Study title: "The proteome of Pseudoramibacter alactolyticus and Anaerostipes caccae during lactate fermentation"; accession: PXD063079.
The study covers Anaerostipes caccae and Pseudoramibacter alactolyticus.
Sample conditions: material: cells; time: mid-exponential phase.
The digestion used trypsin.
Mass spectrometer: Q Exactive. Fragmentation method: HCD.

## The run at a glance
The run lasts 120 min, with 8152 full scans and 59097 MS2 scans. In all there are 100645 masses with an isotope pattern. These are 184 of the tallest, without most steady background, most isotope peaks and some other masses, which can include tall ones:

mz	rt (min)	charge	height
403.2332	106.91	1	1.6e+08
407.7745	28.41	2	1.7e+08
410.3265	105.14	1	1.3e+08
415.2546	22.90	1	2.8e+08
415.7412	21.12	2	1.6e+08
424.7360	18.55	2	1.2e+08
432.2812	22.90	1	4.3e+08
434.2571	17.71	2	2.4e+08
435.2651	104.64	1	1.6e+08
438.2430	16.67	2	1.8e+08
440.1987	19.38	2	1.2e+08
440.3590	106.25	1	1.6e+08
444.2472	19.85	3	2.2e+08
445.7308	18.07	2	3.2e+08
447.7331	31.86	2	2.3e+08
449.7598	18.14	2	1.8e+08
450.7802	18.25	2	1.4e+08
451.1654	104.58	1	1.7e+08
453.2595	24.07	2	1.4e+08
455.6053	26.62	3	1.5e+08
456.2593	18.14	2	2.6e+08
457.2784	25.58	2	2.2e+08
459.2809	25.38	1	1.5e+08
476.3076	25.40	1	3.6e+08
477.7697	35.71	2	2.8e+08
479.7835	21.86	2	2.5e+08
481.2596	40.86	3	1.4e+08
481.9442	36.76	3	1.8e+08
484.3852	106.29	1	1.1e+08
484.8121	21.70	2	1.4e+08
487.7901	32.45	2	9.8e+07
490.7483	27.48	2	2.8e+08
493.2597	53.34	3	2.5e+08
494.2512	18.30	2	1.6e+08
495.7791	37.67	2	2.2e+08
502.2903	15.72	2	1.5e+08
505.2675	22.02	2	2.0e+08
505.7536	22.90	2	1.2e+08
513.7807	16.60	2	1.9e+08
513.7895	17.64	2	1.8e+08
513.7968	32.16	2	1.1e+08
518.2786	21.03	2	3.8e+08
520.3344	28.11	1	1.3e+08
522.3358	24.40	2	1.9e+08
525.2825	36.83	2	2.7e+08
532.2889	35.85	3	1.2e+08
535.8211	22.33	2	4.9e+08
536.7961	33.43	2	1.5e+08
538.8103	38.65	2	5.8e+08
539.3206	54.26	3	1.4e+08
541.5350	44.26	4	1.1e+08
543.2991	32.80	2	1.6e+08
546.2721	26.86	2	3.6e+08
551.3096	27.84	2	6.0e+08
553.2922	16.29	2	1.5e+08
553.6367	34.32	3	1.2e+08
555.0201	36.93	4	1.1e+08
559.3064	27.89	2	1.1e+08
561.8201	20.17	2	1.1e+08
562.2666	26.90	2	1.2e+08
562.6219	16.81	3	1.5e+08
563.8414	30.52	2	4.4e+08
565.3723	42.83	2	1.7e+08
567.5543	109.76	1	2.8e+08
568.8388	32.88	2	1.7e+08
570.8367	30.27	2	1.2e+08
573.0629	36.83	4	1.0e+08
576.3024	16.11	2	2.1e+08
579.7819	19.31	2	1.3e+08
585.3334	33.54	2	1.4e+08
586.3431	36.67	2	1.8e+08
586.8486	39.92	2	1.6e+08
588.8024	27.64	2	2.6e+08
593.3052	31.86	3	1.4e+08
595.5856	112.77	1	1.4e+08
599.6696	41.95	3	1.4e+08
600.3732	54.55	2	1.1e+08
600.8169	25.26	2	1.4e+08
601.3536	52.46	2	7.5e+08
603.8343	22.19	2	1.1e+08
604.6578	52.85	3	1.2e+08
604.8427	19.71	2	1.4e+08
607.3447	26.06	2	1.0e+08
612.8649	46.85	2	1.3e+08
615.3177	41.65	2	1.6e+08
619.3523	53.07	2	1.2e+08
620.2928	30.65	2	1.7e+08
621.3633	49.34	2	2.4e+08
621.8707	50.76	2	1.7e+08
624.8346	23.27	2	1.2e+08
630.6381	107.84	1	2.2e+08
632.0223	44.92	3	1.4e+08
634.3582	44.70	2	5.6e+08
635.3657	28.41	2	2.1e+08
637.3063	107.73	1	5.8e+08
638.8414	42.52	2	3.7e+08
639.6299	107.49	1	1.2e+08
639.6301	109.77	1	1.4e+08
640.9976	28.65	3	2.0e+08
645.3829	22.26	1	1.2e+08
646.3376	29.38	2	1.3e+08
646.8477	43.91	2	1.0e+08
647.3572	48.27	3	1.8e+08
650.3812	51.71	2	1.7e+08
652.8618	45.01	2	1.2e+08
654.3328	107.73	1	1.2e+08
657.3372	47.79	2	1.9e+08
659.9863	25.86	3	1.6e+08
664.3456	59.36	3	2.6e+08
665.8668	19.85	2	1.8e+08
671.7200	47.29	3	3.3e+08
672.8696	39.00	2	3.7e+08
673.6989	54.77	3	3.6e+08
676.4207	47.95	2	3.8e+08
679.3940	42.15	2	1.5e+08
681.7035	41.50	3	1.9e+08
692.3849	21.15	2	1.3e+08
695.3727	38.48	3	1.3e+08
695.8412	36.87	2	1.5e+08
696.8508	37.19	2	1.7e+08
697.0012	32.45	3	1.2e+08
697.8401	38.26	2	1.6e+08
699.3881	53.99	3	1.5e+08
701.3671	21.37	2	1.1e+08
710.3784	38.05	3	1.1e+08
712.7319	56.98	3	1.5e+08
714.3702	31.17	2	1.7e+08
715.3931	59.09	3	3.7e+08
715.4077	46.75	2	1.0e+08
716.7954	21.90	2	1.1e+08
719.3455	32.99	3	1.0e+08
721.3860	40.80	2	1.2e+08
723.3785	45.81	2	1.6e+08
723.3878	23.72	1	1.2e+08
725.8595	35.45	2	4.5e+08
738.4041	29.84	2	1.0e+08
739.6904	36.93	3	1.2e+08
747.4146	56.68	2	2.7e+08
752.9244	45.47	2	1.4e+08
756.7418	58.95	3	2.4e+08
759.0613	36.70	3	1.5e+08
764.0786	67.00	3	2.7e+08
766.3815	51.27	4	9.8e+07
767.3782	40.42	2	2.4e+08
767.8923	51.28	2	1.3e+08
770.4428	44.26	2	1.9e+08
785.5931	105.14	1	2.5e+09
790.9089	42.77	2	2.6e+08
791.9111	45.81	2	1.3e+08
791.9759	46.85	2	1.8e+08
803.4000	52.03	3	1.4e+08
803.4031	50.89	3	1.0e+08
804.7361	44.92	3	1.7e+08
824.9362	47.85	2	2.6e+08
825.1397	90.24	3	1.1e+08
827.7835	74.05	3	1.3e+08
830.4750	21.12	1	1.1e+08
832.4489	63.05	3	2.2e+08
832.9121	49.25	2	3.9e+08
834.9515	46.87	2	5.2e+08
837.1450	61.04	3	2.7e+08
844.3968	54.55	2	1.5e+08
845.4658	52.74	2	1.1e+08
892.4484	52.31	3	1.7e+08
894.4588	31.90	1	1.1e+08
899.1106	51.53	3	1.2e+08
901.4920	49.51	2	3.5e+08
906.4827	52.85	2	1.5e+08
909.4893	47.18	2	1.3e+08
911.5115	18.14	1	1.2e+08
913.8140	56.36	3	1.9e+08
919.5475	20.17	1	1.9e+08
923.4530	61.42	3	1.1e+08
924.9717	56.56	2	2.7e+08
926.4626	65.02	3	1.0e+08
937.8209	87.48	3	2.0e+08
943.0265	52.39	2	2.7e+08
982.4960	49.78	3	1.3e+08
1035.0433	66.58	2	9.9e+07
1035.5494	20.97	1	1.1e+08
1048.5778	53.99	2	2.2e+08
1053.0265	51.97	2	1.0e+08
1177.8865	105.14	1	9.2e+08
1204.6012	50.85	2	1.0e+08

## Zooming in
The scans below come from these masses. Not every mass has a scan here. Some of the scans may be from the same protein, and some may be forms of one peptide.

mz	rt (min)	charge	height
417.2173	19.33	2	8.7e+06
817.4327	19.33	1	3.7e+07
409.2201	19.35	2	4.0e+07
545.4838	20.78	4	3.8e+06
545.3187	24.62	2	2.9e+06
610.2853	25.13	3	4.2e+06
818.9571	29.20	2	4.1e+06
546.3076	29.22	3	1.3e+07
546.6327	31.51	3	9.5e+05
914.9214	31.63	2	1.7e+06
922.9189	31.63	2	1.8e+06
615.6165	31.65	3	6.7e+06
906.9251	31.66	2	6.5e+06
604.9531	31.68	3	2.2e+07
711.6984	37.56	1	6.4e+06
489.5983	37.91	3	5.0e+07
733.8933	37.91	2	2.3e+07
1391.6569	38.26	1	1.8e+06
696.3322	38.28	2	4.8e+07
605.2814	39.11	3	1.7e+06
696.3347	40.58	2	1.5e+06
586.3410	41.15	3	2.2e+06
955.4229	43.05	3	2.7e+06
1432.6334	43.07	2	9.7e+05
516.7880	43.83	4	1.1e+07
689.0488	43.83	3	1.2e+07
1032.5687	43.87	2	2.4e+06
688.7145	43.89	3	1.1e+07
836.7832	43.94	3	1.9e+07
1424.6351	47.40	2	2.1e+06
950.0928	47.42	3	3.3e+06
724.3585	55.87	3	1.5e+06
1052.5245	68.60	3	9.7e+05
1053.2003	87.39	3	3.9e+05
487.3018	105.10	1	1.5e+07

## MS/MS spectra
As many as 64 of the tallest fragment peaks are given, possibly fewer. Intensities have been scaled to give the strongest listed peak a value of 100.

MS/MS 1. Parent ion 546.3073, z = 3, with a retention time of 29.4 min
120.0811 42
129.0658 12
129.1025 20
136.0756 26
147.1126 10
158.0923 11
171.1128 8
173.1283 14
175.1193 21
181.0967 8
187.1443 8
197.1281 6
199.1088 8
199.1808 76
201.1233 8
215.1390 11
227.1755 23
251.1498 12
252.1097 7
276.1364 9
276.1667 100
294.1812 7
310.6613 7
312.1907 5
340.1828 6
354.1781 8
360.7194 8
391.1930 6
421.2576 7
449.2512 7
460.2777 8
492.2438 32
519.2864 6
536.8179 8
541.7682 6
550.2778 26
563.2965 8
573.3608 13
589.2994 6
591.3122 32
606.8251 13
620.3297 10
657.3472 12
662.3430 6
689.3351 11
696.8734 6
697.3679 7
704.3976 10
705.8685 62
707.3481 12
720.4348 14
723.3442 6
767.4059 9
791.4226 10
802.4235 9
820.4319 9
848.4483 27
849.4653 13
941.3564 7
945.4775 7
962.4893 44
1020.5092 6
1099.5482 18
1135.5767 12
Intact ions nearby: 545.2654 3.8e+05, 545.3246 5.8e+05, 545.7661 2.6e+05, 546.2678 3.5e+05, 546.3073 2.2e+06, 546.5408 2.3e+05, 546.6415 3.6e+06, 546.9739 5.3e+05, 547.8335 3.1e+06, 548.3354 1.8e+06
Peak annotations:
276.1667: y2
199.1808: a2
705.8685: y13++
962.4893: y9
492.2438: y4
591.3122: y5
848.4483: y8
550.2778: y10++
227.1755: b2
175.1193: y1
1099.5482: y10
173.1283: int(SI-CO)
606.8251: y11++
251.1498: int(LH)
657.3472: y12++
158.0923: y1-NH3
215.1390: int(TL)
791.4226: y7
704.3976: y6
181.0967: int(PT-H2O)
171.1128: int(PT-CO)
187.1443: int(TL-CO)
563.2965: int(PTLHN)
201.1233: int(SI)
199.1088: int(PT)
449.2512: int(PTLH)
252.1097: int(HN)
294.1812: int(LPT-H2O)
696.8734: y13-H2O++
391.1930: y3
197.1281: int(TL-H2O)
541.7682: y10-NH3++
312.1907: int(LPT)
Peptide call: ILPTLHNGSIVTDTR, 99%

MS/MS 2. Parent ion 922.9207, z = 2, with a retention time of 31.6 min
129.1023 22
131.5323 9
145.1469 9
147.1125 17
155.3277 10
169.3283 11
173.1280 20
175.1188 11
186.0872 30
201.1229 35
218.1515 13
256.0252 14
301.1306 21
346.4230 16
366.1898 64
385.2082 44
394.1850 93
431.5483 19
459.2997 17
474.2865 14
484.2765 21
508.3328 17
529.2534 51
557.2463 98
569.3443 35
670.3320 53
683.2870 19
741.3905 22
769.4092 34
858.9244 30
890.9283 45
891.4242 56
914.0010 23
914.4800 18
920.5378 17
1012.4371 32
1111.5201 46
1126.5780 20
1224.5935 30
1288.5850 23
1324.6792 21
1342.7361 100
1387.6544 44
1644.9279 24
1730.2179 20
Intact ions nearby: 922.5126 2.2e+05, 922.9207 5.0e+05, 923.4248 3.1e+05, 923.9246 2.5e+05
Peak annotations:
557.2463: b5
394.1850: b4
366.1898: a4
670.3320: b6
529.2534: a5
1387.6544: y12-CH4SO
769.4092: b7
1012.4371: y9-CH4SO
186.0872: b2
1224.5935: y11-CH4SO
1288.5850: y11
129.1023: y1-H2O
683.2870: y6
147.1125: y1
Peptide call: ANAHYIVTEYGM[Oxidation]ANM[Oxidation]K, 90%

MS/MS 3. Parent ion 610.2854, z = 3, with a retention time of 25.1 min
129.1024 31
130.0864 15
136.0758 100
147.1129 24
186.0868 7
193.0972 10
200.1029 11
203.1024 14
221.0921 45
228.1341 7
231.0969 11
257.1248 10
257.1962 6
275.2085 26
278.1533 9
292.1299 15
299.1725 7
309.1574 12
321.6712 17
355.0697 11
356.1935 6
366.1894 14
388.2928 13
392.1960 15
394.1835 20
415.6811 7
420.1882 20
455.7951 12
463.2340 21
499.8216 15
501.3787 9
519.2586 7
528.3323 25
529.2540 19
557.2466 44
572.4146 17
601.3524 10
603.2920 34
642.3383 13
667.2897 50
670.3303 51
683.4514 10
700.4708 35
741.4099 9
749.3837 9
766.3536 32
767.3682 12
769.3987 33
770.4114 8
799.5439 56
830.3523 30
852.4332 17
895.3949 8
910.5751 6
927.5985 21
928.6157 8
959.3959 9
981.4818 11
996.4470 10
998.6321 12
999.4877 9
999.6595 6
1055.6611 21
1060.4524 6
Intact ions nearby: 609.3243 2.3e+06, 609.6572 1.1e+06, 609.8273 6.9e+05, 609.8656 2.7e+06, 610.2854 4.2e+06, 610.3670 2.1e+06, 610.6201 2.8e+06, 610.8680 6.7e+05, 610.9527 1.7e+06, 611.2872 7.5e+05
Relative to scan 2, this peptide measures about 15.99 Da lighter. Shared peaks include scan 2's b2, b4, b5, b6, b7 and y1. Shifted by that mass: scan 2's y6 to 667.2897.
Peak annotations:
136.0758: Y immonium
670.3303: b6
667.2897: y6
221.0921: int(YG)
557.2466: b5
603.2920: y6-CH4SO
769.3987: b7
766.3536: y7-CH4SO
129.1024: y1-H2O
830.3523: y7
147.1129: y1
463.2340: y4
394.1835: b4
529.2540: a5
852.4332: b8-H2O
392.1960: y3
130.0864: y1-NH3
366.1894: a4
203.1024: int(TE-CO)
642.3383: a6
231.0969: int(TE)
981.4818: b9-H2O
257.1248: b3
996.4470: y9-CH4SO
193.0972: int(YG-CO)
959.3959: y8
999.4877: b9
278.1533: y2
895.3949: y8-CH4SO
415.6811: y7++
186.0868: b2
1060.4524: y9
Peptide call: ANAHYIVTEYGM[Oxidation]ANMK, 99%

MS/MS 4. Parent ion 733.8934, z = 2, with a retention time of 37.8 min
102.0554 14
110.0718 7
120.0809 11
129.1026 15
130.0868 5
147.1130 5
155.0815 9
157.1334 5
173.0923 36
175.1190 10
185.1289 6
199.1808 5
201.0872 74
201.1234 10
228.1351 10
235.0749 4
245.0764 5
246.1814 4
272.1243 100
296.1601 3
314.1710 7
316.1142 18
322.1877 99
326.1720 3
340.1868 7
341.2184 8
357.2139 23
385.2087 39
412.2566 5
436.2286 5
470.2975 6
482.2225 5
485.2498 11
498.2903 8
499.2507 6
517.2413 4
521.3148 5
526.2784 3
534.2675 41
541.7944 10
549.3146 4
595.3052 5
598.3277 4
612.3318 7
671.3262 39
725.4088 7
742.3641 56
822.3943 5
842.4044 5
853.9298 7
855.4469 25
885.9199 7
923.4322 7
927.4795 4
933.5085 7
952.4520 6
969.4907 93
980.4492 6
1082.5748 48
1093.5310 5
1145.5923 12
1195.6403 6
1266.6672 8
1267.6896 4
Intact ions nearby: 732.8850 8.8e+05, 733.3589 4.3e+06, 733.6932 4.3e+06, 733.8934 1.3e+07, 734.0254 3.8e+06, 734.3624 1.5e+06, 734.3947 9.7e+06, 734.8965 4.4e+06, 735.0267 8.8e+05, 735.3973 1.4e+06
Peak annotations:
272.1243: b3
322.1877: y2
969.4907: y8
201.0872: b2
742.3641: y6
1082.5748: y9
534.2675: y4
385.2087: b4
671.3262: y5
173.0923: a2
855.4469: y7
357.2139: a4
102.0554: E immonium
1145.5923: b11
485.2498: y8++
120.0809: F immonium
175.1190: y1
541.7944: y9++
228.1351: int(IN)
341.2184: int(LIN)
498.2903: b5
110.0718: H immonium
933.5085: b9
612.3318: b6
314.1710: int(EAL)
185.1289: int(AL)
470.2975: a5
436.2286: int(NIAH)
412.2566: int(ALIN)
157.1334: int(AL-CO)
595.3052: b6-NH3
598.3277: y10++
517.2413: y4-NH3
296.1601: int(EAL-H2O)
Peptide call: AEALINIAHPDFR, 99%

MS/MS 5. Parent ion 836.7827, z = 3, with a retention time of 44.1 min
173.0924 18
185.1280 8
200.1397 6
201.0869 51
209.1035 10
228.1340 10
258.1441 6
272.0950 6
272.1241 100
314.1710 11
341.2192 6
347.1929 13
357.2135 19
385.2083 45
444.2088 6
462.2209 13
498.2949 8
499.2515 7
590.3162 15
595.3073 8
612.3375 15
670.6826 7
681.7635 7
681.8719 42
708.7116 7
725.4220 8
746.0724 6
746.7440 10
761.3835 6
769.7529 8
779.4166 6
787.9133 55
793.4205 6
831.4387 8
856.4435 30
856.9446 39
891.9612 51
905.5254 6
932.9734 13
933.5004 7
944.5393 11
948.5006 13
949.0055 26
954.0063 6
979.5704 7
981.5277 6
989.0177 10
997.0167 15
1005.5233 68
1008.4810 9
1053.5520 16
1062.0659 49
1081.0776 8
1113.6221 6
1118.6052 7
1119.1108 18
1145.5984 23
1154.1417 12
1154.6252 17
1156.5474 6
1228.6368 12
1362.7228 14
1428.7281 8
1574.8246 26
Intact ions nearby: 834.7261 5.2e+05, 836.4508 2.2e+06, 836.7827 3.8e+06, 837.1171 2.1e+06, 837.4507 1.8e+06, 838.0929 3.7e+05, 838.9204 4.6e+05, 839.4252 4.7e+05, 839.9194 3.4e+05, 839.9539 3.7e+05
Peak annotations:
272.1241: b3
1005.5233: y17++
787.9133: y13++
891.9612: y15++
201.0869: b2
1062.0659: y18++
385.2083: b4
681.8719: y11++
856.9446: y14++ isotope
856.4435: y14++
1574.8246: y13
949.0055: y16++ isotope
1145.5984: b11
357.2135: a4
173.0924: a2
1119.1108: y19++ isotope
1053.5520: y18-NH3++
590.3162: y5
997.0167: y17-NH3++
612.3375: b6
1362.7228: y11
462.2209: y4
347.1929: y3
948.5006: y16++
1154.1417: y20++
314.1710: int(EAL)
944.5393: y8
209.1035: int(AH)
228.1340: int(IN)
725.4220: b7
769.7529: y20+++
185.1280: int(AL)
498.2949: b5
1081.0776: b19++
595.3073: b6-NH3
1118.6052: y19++
341.2192: int(LIN)
258.1441: y2-H2O
200.1397: int(IN-CO)
444.2088: y4-H2O
746.0724: y19+++
Peptide call: AEALINIAHPDFRDQLIKDAEK at M+1, 99%

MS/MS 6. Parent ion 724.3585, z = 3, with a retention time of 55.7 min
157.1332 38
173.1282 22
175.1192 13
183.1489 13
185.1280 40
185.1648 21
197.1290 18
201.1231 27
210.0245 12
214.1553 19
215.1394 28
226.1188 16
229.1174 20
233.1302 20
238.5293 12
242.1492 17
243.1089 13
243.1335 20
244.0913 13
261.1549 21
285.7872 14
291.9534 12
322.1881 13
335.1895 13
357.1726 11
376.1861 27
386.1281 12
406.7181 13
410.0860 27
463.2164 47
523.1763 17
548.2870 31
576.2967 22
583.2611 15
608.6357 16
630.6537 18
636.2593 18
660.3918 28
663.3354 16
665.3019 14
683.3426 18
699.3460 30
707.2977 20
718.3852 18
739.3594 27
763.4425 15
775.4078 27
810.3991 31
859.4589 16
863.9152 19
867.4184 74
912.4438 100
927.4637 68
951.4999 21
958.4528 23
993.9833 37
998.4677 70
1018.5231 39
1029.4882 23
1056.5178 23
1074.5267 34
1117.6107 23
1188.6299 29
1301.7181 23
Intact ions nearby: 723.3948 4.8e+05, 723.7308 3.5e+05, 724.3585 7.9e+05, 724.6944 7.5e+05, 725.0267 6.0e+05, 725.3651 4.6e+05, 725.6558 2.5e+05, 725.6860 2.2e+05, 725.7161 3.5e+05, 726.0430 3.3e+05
Peak annotations:
867.4184: y9
998.4677: y10
927.4637: b10
463.2164: y5
1074.5267: b11
810.3991: y8
699.3460: b8
739.3594: y7
376.1861: y4
1056.5178: b11-H2O
576.2967: y6
261.1549: y3
214.1553: a2
242.1492: b2
243.1089: int(GGQ)
Peptide call: QISGAGGQLDFVMGAYLSN[Deamidated]GGK, 98%

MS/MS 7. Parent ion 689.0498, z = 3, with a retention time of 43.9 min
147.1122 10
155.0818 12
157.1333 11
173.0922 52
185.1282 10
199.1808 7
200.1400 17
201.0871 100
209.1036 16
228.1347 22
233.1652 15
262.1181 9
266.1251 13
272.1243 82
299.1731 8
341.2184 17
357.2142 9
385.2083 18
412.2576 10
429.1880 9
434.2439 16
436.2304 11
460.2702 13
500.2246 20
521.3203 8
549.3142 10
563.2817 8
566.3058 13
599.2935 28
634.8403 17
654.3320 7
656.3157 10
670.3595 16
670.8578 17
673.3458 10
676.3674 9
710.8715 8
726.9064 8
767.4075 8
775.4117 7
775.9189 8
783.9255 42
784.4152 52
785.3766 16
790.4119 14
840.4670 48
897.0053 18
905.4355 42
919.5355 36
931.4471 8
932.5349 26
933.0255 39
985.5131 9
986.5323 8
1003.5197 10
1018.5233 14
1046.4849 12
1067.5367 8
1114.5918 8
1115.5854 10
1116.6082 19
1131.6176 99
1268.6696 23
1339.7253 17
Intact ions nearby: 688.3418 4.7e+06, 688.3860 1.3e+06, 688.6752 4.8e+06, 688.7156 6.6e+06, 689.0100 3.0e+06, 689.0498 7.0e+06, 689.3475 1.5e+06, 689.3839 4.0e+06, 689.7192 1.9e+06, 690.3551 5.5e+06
Peak annotations:
201.0871: b2
1131.6176: y9
272.1243: b3
173.0922: a2
840.4670: y14++
783.9255: y13++
919.5355: y7
932.5349: y16++
1268.6696: y10
228.1347: int(IN)
385.2083: b4
897.0053: y15++
200.1400: int(IN-CO)
670.8578: y11++ isotope
1339.7253: y11
634.8403: y10++
341.2184: int(LIN)
670.3595: y11++
209.1036: int(AH)
566.3058: y9++
460.2702: y7++
436.2304: int(NIAH)
157.1333: int(AL-CO)
147.1122: y1
185.1282: int(AL)
412.2576: int(ALIN)
1115.5854: y9-NH3 isotope
357.2142: a4
726.9064: y12++
775.9189: y13-NH3++ isotope
299.1731: int(NIA)
1114.5918: y9-NH3
775.4117: y13-NH3++
Peptide call: AEALINIAHPDFRDQLIK at M+1, 99%

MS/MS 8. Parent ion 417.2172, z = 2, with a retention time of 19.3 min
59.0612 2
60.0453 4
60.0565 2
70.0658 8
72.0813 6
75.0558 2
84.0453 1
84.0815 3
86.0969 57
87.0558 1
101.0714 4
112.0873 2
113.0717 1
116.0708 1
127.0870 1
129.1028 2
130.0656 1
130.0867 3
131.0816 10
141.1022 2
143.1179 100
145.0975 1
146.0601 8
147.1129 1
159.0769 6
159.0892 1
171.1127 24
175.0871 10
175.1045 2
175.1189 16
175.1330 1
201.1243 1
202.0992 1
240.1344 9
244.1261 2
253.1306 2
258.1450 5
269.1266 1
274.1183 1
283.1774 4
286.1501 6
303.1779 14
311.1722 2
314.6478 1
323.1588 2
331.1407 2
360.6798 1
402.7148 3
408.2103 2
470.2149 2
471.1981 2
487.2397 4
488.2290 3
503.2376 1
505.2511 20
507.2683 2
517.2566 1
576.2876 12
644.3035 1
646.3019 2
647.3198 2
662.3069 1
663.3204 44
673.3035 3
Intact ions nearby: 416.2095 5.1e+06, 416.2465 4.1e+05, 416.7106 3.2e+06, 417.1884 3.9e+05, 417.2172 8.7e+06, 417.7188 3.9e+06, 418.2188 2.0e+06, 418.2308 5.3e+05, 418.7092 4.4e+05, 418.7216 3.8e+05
Peak annotations:
143.1179: a2
86.0969: L/I immonium
663.3204: y5
171.1127: b2
505.2511: y3
175.1189: y1
303.1779: y2
576.2876: y4
131.0816: int(SA-CO)
240.1344: b3-H2O
159.0769: int(SA)
286.1501: y2-NH3
258.1450: b3
101.0714: Q immonium
487.2397: y3-H2O
60.0453: S immonium
488.2290: y3-NH3
323.1588: y5-H2O++
408.2103: p-H2O++
311.1722: b4-H2O
112.0873: R-NH3 immonium
331.1407: int(W[Oxidation]Q)
274.1183: int(AW[Oxidation])
201.1243: int(LS)
84.0453: Q-NH3 immonium
159.0892: W immonium
Peptide call: GLSAW[Oxidation]QR, 90%

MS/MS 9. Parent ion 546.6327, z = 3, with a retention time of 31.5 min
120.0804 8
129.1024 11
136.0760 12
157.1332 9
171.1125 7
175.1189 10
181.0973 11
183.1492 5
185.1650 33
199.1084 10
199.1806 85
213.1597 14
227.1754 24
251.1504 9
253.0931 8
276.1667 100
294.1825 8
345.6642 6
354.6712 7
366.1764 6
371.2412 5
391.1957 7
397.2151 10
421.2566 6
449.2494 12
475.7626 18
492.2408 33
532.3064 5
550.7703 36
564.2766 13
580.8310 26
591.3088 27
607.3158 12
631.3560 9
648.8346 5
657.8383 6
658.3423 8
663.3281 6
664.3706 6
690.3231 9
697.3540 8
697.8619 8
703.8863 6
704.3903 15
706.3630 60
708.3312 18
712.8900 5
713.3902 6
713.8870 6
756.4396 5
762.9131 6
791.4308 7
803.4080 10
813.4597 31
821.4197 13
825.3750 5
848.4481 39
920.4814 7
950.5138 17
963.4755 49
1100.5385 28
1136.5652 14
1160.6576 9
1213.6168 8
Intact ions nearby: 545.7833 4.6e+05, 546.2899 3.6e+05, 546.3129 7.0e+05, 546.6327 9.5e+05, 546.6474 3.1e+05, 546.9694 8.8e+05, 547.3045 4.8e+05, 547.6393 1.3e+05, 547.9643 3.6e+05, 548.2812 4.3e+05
Against scan 1, the neutral mass is about 0.98 Da heavier. The peaks in common include that scan's y1, y2, y3, y4, y5, y6, y7 and y8. Shifted by that mass, divided by the ion's charge: that scan's y9 to 963.4755, y10 to 1100.5385, y10++ to 550.7703, y11++ to 607.3158, y12++ to 657.8383.
Peak annotations:
276.1667: y2
199.1806: a2
706.3630: y13++
963.4755: y9
848.4481: y8
550.7703: y10++
492.2408: y4
185.1650: int(IV-CO)
1100.5385: y10
591.3088: y5
227.1754: b2
704.3903: y6
213.1597: int(IV)
564.2766: int(PTLHN[Deamidated])
607.3158: y11++
449.2494: int(PTLH)
181.0973: int(PT-H2O)
199.1084: int(PT)
175.1189: y1
251.1504: int(LH)
658.3423: y12++ isotope
253.0931: int(HN[Deamidated])
1213.6168: y11
697.8619: y13-H2O++ isotope
697.3540: y13-H2O++
791.4308: y7
391.1957: y3
171.1125: int(PT-CO)
366.1764: int(LHN[Deamidated])
657.8383: y12++
762.9131: y14++
648.8346: y12-H2O++
Peptide call: ILPTLHN[Deamidated]GSIVTDTR, 99%

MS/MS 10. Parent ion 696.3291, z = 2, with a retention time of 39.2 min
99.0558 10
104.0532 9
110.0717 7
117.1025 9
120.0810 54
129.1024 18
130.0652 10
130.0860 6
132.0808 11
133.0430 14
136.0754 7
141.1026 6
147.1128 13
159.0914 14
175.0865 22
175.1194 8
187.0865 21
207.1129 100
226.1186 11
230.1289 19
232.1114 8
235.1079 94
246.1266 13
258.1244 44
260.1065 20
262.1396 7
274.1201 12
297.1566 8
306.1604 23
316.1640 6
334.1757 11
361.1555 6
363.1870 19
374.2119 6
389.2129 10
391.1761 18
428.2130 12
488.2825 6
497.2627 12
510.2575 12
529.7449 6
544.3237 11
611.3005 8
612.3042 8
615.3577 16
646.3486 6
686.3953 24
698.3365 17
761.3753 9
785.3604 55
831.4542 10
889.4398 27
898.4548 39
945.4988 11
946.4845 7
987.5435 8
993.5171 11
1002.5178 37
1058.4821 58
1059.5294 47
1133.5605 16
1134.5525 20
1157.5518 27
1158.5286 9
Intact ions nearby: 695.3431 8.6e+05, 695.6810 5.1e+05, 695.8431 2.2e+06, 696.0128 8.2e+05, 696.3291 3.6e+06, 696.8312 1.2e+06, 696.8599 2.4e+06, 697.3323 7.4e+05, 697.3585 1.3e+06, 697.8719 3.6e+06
Peak annotations:
207.1129: a2
235.1079: b2
1058.4821: y9
785.3604: y7
120.0810: F immonium
898.4548: y8
1157.5518: y10
260.1065: int(VC[Carbamidomethyl])
363.1870: y3
129.1024: y1-H2O
698.3365: y6
133.0430: C(cam) immonium
246.1266: int(C[Carbamidomethyl]L-CO)
147.1128: y1
510.2575: y4
274.1201: int(C[Carbamidomethyl]L)
334.1757: b3
232.1114: int(VC[Carbamidomethyl]-CO)
611.3005: y5
262.1396: y2
529.7449: y9++
361.1555: int(C[Carbamidomethyl]LS)
130.0860: y1-NH3
316.1640: b3-H2O
Peptide call: SFVC[Carbamidomethyl]LSSTFTDK, 99%
Apparently also in the isolation window: AWMGC[Carbamidomethyl]VAAGIAQR, 2+, precursor 695.84. Ions: y1 175.1194, b2 258.1244, y3 374.2119, y5 544.3237, y6 615.3577, y7 686.3953, y9 945.4988, y10 1002.5178, y11 1133.5605

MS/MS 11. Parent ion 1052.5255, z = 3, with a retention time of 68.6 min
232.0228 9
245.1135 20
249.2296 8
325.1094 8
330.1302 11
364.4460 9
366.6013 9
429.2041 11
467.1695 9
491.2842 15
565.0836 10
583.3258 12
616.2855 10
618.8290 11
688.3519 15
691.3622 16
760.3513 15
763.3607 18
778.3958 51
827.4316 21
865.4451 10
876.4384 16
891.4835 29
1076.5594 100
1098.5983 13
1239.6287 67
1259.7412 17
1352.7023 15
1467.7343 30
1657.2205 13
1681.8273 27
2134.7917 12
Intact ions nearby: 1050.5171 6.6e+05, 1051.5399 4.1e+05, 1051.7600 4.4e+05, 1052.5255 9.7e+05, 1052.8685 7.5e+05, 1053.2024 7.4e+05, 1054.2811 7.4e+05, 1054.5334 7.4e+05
Peak annotations:
1076.5594: b10
1239.6287: y12
778.3958: y8
1467.7343: y14
891.4835: y9
1681.8273: y16
763.3607: b7
691.3622: y7
876.4384: b8
1352.7023: y13
491.2842: y5
330.1302: int(DVD)
616.2855: b6
Peptide call: VSSIDNFISINNAVDVDLYGQISAESSGIK, 90%

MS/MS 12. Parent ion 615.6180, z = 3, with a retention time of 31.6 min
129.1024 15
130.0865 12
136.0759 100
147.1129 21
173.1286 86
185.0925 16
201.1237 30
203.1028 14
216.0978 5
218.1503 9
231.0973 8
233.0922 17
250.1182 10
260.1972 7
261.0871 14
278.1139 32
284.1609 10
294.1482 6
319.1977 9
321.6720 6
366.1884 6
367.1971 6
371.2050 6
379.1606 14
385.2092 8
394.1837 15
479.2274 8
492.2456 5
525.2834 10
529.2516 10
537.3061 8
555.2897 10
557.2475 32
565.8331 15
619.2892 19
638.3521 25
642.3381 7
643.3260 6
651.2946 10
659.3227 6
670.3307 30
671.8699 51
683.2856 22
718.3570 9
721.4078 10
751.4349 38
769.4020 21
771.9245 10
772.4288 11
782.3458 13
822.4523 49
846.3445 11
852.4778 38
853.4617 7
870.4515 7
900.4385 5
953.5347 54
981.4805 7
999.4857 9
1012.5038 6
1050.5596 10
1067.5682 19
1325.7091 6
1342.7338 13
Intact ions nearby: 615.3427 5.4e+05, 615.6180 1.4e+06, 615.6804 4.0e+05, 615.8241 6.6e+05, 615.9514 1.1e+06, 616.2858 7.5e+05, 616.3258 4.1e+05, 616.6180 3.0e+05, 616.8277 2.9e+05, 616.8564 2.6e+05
Same neutral mass as scan 2, in a different charge state and at about the same time. The peaks in common include scan 2's b4, b5, b6, b7, y1 and y6.
Peak annotations:
136.0759: Y immonium
557.2475: b5
670.3307: b6
683.2856: y6
769.4020: b7
147.1129: y1
619.2892: y6-CH4SO
129.1024: y1-H2O
394.1837: b4
782.3458: y7-CH4SO
130.0865: y1-NH3
846.3445: y7
529.2516: a5
999.4857: b9
479.2274: y4
642.3381: a6
870.4515: b8
981.4805: b9-H2O
366.1884: a4
294.1482: y2
Peptide call: ANAHYIVTEYGM[Oxidation]ANM[Oxidation]K, 99%

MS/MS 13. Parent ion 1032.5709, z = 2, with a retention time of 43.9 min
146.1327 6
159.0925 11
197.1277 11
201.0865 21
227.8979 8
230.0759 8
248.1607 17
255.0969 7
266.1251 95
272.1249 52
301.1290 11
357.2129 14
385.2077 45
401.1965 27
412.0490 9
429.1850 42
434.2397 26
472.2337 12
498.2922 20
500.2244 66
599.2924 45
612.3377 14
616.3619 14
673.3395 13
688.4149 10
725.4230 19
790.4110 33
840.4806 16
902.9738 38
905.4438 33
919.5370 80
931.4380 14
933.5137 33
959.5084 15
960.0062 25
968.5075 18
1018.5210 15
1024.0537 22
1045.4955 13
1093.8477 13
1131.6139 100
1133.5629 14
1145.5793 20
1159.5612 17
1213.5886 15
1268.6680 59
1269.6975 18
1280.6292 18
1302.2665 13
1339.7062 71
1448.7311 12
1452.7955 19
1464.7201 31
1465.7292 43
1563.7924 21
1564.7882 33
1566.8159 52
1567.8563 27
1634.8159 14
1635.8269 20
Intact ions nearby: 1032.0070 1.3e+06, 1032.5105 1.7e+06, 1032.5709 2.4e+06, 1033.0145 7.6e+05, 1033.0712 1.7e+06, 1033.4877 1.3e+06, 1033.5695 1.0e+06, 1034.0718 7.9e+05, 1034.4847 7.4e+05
Compared with scan 4, the neutral mass is about 597.35 Da heavier. Recurring here: scan 4's b2, b3, b4, b5, b6, b9 and b11. Shifted by that mass: that scan's y2 to 919.5370 (y7 here), y4 to 1131.6139 (y9 here), y5 to 1268.6680 (y10 here), y6 to 1339.7062 (y11 here), y7 to 1452.7955 (y12 here).
Peak annotations:
1131.6139: y9
919.5370: y7
1339.7062: y11
1268.6680: y10
272.1249: b3
1566.8159: y13
385.2077: b4
902.9738: b16++
933.5137: b9
1564.7882: b14 isotope
960.0062: b17++ isotope
1024.0537: p-NH3++
201.0865: b2
1563.7924: b14
498.2922: b5
1145.5793: b11
1452.7955: y12
725.4230: b7
840.4806: y14++
959.5084: b17++
616.3619: y5
612.3377: b6
357.2129: a4
Peptide call: AEALINIAHPDFRDQLIK, 99%

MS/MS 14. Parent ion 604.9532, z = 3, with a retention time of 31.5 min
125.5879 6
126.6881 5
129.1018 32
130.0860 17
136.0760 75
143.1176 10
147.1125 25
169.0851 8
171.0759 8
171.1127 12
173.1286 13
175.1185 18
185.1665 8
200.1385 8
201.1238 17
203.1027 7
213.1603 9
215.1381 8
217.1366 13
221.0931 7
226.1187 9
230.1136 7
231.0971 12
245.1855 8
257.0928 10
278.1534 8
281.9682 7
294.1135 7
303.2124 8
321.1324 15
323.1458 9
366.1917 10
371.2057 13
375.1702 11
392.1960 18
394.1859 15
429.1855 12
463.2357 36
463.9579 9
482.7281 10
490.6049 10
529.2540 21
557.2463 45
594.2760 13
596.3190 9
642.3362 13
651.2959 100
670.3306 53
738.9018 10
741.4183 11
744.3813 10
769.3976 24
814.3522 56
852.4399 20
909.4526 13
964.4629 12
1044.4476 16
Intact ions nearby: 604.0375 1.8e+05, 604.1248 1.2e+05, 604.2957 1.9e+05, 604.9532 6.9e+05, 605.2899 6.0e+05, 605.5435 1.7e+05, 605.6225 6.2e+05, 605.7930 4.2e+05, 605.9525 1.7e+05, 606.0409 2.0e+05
Compared with scan 3, this peptide measures about 16.00 Da lighter. The peaks in common include scan 3's b4, b5, b6, b7, y1, y2, y3 and y4. Moved by the same mass: that scan's y6 to 651.2959, y7 to 814.3522, y9 to 1044.4476.
Peak annotations:
651.2959: y6
136.0760: Y immonium
814.3522: y7
670.3306: b6
557.2463: b5
463.2357: y4
129.1018: y1-H2O
147.1125: y1
769.3976: b7
529.2540: a5
852.4399: b8-H2O
392.1960: y3
201.1238: int(VT)
130.0860: y1-NH3
1044.4476: y9
394.1859: b4
594.2760: y5
173.1286: int(VT-CO)
642.3362: a6
231.0971: int(TE)
375.1702: y3-NH3
213.1603: int(IV)
323.1458: int(NAH)
278.1534: y2
185.1665: int(IV-CO)
221.0931: int(YG)
203.1027: int(TE-CO)
Peptide call: ANAHYIVTEYGMANMK, 99%

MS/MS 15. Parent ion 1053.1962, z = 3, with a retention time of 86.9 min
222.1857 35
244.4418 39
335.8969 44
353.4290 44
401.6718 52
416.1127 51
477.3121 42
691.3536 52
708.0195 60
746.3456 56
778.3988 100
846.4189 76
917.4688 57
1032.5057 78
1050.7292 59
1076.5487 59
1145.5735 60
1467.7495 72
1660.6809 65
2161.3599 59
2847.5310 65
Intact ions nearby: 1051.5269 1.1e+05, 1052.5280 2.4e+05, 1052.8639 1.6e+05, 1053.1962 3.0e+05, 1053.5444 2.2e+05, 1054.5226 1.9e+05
Peak annotations:
778.3988: y8
1032.5057: y20-NH3++
1467.7495: y14
1076.5487: b10
917.4688: y18-H2O++
746.3456: b7-NH3
691.3536: y7
Peptide call: VSSIDNFISINN[Deamidated]AVDVDLYGQISAESSGIK at M+1, 20%; VSSIDNFISIN[Deamidated]NAVDVDLYGQISAESSGIK at M+1, 20%; VSSIDN[Deamidated]FISINNAVDVDLYGQISAESSGIK at M+1, 15%; VSSIDNFISINNAVDVDLYGQISAESSGIK at M+2, 5%; something unlisted, 40%
The extra dalton could be deamidation or an isotope peak.

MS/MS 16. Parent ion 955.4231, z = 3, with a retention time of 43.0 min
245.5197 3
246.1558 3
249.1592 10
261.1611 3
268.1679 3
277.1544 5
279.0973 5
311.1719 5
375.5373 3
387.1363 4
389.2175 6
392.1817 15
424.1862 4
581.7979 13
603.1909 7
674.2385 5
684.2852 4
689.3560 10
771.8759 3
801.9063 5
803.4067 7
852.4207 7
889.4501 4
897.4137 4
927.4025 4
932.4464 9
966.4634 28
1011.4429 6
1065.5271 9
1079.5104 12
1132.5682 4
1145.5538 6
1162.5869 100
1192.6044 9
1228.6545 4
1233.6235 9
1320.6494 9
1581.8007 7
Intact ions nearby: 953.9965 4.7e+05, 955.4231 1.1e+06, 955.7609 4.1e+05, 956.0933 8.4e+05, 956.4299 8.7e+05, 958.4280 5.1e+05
Peak annotations:
1162.5869: y10
966.4634: y8
392.1817: b3
581.7979: y10++
249.1592: a2
689.3560: y6
1233.6235: y11
1320.6494: y12
1065.5271: y9
852.4207: y7
1011.4429: b8
1145.5538: y10-NH3
277.1544: b2
311.1719: int(PVN)
279.0973: int(YD)
387.1363: int(PEC[Carbamidomethyl])
927.4025: y16++
268.1679: int(APV)
246.1558: y2
Peptide call: LYDYLNDNPEC[Carbamidomethyl]M[Oxidation]SAPVNYTNDIAR, 99%

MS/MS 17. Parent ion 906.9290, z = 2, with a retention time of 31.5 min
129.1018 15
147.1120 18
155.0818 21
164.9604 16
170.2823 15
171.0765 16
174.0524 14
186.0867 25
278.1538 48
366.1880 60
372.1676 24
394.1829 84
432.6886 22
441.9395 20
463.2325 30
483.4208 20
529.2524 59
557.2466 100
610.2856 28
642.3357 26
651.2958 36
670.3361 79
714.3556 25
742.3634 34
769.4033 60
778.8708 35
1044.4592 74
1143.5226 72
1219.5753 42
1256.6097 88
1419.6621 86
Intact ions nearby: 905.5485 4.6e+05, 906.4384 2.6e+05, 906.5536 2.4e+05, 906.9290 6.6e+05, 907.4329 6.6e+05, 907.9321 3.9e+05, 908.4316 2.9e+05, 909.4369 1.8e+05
Same neutral mass as scan 14, in a different charge state and at about the same time. The peaks in common include that scan's b5, b6, b7, y1, y2, y4, y6 and y9.
Peak annotations:
557.2466: b5
1256.6097: y11
1419.6621: y12
394.1829: b4
670.3361: b6
1044.4592: y9
1143.5226: y10
769.4033: b7
366.1880: a4
529.2524: a5
278.1538: y2
1219.5753: b11
651.2958: y6
778.8708: y13++
463.2325: y4
610.2856: b11++
642.3357: a6
186.0867: b2
372.1676: int(AHY)
147.1120: y1
129.1018: y1-H2O
Peptide call: ANAHYIVTEYGMANMK, 99%

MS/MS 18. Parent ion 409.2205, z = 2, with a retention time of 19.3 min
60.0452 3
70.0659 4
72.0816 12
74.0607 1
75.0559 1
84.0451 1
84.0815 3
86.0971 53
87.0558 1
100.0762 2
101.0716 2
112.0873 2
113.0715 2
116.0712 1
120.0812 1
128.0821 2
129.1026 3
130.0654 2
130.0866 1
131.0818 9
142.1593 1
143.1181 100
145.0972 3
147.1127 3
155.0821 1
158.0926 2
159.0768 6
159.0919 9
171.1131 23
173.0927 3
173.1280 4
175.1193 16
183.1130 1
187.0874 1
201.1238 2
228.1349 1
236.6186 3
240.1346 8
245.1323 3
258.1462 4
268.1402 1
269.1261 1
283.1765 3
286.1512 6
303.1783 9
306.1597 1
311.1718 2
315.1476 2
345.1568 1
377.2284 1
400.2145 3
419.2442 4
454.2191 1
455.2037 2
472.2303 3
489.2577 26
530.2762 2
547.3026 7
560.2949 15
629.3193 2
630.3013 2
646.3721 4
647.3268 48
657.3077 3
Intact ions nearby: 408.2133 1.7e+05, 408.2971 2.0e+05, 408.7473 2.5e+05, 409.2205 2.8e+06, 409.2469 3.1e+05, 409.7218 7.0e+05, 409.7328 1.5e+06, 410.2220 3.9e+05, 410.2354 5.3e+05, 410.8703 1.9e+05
Against scan 8, the neutral mass is about 15.99 Da lighter. Shared peaks include scan 8's b2, b3, y1 and y2. Shifted by that mass: that scan's y3 to 489.2577, y4 to 560.2949, y5 to 647.3268.
Peak annotations:
143.1181: a2
86.0971: L/I immonium
647.3268: y5
489.2577: y3
171.1131: b2
175.1193: y1
560.2949: y4
303.1783: y2
131.0818: int(SA-CO)
159.0919: W immonium
240.1346: b3-H2O
159.0768: int(SA)
286.1512: y2-NH3
258.1462: b3
173.1280: int(LS-CO)
472.2303: y3-NH3
60.0452: S immonium
400.2145: p-H2O++
101.0716: Q immonium
158.0926: y1-NH3
629.3193: y5-H2O
201.1238: int(LS)
315.1476: int(WQ)
112.0873: R-NH3 immonium
311.1718: b4-H2O
630.3013: y5-NH3
345.1568: int(SAW)
183.1130: int(LS-H2O)
84.0451: Q-NH3 immonium
Peptide call: GLSAWQR, 99%

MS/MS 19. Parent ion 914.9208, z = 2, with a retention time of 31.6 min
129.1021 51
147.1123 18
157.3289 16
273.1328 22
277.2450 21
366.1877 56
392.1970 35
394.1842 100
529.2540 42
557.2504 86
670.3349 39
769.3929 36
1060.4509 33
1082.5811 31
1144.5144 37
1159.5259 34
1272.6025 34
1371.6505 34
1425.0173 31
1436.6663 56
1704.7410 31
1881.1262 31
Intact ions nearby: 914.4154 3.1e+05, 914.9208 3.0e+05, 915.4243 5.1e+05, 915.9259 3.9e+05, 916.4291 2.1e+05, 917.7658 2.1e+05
The same neutral mass as scan 3, at another charge, but 6 min later. Recurring here: that scan's b4, b5, b6, b7, y1, y3 and y9.
Peak annotations:
394.1842: b4
557.2504: b5
366.1877: a4
129.1021: y1-H2O
529.2540: a5
670.3349: b6
769.3929: b7
392.1970: y3
1272.6025: y11
1159.5259: y10
1060.4509: y9
147.1123: y1
Peptide call: ANAHYIVTEYGM[Oxidation]ANMK, 85%; ANAHYIVTEYGMANM[Oxidation]K, 5%
These differ only in where the modification sits.

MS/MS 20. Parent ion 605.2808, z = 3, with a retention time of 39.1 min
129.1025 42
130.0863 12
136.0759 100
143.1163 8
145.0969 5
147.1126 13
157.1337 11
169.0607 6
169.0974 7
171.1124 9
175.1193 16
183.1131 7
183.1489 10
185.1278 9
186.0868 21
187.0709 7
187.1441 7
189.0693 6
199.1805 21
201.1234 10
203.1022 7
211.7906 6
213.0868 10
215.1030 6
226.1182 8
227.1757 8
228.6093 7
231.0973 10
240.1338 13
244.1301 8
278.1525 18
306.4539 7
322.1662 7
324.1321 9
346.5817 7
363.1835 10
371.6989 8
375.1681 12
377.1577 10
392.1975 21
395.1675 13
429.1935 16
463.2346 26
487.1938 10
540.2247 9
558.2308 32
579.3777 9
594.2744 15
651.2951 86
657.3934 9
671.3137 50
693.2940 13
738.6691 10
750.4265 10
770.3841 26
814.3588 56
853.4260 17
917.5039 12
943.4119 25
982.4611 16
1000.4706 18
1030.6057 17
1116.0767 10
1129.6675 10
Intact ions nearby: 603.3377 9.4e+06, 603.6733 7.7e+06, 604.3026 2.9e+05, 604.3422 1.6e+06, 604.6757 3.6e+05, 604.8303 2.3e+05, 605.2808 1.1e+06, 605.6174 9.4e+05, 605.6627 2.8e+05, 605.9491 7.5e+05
Relative to scan 17, this peptide measures about 0.98 Da heavier. The peaks in common include scan 17's y1, y2, y4 and y6. Shifted by that mass: scan 17's b4 to 395.1675, b5 to 558.2308, b6 to 671.3137, b7 to 770.3841.
Peak annotations:
136.0759: Y immonium
651.2951: y6
814.3588: y7
671.3137: b6
129.1025: y1-H2O
558.2308: b5
770.3841: b7
463.2346: y4
943.4119: y8
186.0868: int(AN)
392.1975: y3
1000.4706: b9
278.1525: y2
853.4260: b8-H2O
982.4611: b9-H2O
594.2744: y5
395.1675: b4
147.1126: y1
375.1681: y3-NH3
130.0863: y1-NH3
487.1938: int(N[Deamidated]AHY)
231.0973: int(TE)
213.0868: int(TE-H2O)
201.1234: int(VT)
377.1577: b4-H2O
540.2247: b5-H2O
324.1321: int(N[Deamidated]AH)
187.0709: b2
203.1022: int(TE-CO)
183.1131: int(VT-H2O)
169.0607: b2-H2O
189.0693: int(GM)
Peptide call: AN[Deamidated]AHYIVTEYGMANMK, 85%; something unlisted, 15%

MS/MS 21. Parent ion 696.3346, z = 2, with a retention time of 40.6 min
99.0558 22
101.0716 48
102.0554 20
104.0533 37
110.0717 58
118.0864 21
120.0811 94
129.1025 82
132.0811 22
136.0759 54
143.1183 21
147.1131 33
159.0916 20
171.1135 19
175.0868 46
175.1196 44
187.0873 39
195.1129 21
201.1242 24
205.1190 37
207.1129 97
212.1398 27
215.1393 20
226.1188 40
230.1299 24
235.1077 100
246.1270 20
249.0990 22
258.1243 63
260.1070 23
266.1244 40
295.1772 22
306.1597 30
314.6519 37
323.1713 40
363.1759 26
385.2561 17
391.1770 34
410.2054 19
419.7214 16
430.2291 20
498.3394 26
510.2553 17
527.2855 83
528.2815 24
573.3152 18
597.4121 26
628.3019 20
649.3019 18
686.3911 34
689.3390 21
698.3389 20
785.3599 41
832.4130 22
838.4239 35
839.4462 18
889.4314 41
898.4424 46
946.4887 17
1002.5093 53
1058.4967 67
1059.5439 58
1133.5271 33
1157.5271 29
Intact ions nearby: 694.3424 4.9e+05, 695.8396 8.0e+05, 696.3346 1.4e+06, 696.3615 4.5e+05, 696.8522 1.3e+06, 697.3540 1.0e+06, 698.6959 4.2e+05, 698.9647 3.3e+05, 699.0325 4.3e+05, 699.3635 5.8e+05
Same precursor as scan 10. Shared peaks include that scan's b2, y1, y4, y6, y7, y8 and y9.
Peak annotations:
235.1077: b2
207.1129: a2
120.0811: F immonium
129.1025: y1-H2O
1058.4967: y9
898.4424: y8
785.3599: y7
147.1131: y1
698.3389: y6
510.2553: y4
Peptide call: SFVC[Carbamidomethyl]LSSTFTDK, 99%
Apparently also in the isolation window: FWGLGADGTVGANK, 2+, precursor 696.85. Ions: b3 391.1770, y9 832.4130, y10 889.4314, y12 1059.5439

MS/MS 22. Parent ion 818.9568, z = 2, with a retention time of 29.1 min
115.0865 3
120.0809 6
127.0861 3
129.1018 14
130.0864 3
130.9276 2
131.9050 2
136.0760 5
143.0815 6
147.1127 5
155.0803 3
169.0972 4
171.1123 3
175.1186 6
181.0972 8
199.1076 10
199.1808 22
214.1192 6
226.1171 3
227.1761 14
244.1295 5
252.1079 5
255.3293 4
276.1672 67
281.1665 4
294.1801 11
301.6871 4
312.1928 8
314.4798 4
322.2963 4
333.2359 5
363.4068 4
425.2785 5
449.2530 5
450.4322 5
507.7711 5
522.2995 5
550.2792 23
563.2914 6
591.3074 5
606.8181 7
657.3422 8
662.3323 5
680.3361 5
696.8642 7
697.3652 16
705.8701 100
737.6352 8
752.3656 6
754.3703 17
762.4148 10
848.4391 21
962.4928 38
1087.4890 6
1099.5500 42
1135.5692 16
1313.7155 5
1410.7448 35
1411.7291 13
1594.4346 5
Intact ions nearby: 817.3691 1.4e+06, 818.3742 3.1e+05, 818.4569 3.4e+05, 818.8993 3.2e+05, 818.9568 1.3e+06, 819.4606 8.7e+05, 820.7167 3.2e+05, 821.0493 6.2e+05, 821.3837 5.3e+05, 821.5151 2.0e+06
Same neutral mass as scan 1, in a different charge state and at about the same time. The peaks in common include scan 1's y5, y8, y9, y10, y10++, y11++, y12++ and y13++.
Peak annotations:
705.8701: y13++
276.1672: y2
1099.5500: y10
962.4928: y9
1410.7448: y13
550.2792: y10++
199.1808: a2
848.4391: y8
697.3652: y13-NH3++
227.1761: b2
294.1801: int(LPT-H2O)
762.4148: y14++
199.1076: int(PT)
181.0972: int(PT-H2O)
312.1928: int(LPT)
657.3422: y12++
696.8642: y13-H2O++
606.8181: y11++
563.2914: int(PTLHN)
175.1186: y1
591.3074: y5
252.1079: int(HN)
449.2530: int(PTLH)
425.2785: b4
171.1123: int(PT-CO)
Peptide call: ILPTLHNGSIVTDTR, 99%

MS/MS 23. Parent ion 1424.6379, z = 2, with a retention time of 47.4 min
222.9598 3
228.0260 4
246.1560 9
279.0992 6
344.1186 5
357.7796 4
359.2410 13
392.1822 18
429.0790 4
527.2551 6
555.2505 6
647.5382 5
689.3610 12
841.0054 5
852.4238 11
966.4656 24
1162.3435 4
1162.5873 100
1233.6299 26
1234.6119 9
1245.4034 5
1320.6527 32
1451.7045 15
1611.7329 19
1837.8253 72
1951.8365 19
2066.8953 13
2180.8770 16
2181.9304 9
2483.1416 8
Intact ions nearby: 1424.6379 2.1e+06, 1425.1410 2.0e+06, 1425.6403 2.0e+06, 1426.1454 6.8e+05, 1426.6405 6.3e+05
Against scan 16, the neutral mass is about 15.99 Da lighter. The peaks in common include that scan's b3, y2, y6, y7, y8, y10, y11 and y12.
Peak annotations:
1162.5873: y10
1837.8253: y16
1320.6527: y12
1233.6299: y11
966.4656: y8
1611.7329: y14
392.1822: b3
1451.7045: y13
2066.8953: y18
359.2410: y3
689.3610: y6
852.4238: y7
246.1560: y2
555.2505: b4
279.0992: int(YD)
527.2551: a4
344.1186: int(NDN)
Peptide call: LYDYLNDNPEC[Carbamidomethyl]MSAPVNYTNDIAR, 99%

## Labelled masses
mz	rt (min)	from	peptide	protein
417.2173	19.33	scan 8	GLSAW[Oxidation]QR	ANACAC_01149
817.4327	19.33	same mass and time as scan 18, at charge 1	GLSAWQR	ANACAC_01149
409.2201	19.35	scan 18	GLSAWQR	ANACAC_01149
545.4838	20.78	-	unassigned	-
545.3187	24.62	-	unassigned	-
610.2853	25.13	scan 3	ANAHYIVTEYGM[Oxidation]ANMK	ANACAC_01149
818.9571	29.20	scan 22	ILPTLHNGSIVTDTR	ANACAC_01149
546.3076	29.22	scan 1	ILPTLHNGSIVTDTR	ANACAC_01149
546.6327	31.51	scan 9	ILPTLHN[Deamidated]GSIVTDTR	ANACAC_01149
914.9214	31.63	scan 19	ANAHYIVTEYGM[Oxidation]ANMK (site uncertain)	ANACAC_01149
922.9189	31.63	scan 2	ANAHYIVTEYGM[Oxidation]ANM[Oxidation]K	ANACAC_01149
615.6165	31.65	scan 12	ANAHYIVTEYGM[Oxidation]ANM[Oxidation]K	ANACAC_01149
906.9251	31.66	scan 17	ANAHYIVTEYGMANMK	ANACAC_01149
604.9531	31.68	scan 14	ANAHYIVTEYGMANMK	ANACAC_01149
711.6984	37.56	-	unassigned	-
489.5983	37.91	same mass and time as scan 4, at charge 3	AEALINIAHPDFR	ANACAC_01149
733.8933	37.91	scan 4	AEALINIAHPDFR	ANACAC_01149
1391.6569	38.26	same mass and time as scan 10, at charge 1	SFVC[Carbamidomethyl]LSSTFTDK	ANACAC_01149
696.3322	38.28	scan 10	SFVC[Carbamidomethyl]LSSTFTDK	ANACAC_01149
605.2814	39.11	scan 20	AN[Deamidated]AHYIVTEYGMANMK	ANACAC_01149
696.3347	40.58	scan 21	SFVC[Carbamidomethyl]LSSTFTDK	ANACAC_01149
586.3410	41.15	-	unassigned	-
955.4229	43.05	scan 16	LYDYLNDNPEC[Carbamidomethyl]M[Oxidation]SAPVNYTNDIAR	ANACAC_01149
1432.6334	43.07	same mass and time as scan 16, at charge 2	LYDYLNDNPEC[Carbamidomethyl]M[Oxidation]SAPVNYTNDIAR	ANACAC_01149
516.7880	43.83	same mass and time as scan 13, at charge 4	AEALINIAHPDFRDQLIK	ANACAC_01149
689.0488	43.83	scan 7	AEALINIAHPDFRDQLIK at M+1	ANACAC_01149
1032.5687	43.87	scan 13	AEALINIAHPDFRDQLIK	ANACAC_01149
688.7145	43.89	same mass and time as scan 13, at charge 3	AEALINIAHPDFRDQLIK	ANACAC_01149
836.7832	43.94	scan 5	AEALINIAHPDFRDQLIKDAEK at M+1	ANACAC_01149
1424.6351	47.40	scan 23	LYDYLNDNPEC[Carbamidomethyl]MSAPVNYTNDIAR	ANACAC_01149
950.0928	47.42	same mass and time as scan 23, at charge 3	LYDYLNDNPEC[Carbamidomethyl]MSAPVNYTNDIAR	ANACAC_01149
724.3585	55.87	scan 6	QISGAGGQLDFVMGAYLSN[Deamidated]GGK	ANACAC_01149
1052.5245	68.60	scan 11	VSSIDNFISINNAVDVDLYGQISAESSGIK	ANACAC_01149
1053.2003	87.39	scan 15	VSSIDNFISINN[Deamidated]AVDVDLYGQISAESSGIK at M+1 (only a guess)	ANACAC_01149, if the peptide is right
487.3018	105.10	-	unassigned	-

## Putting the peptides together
- Scans 1, 2, 3, 4, 5, 6, 7, 8, 9, 10, 11, 12, 13, 14, 16, 17, 18, 19, 20, 21, 22 and 23: 10 peptides of Butyryl-CoA:acetate CoA-transferase (ANACAC_01149, B0MC58, Anaerostipes caccae). These scans cover residues 283-370 and 378-437 of its 446 residues. Scan 15 may belong here too.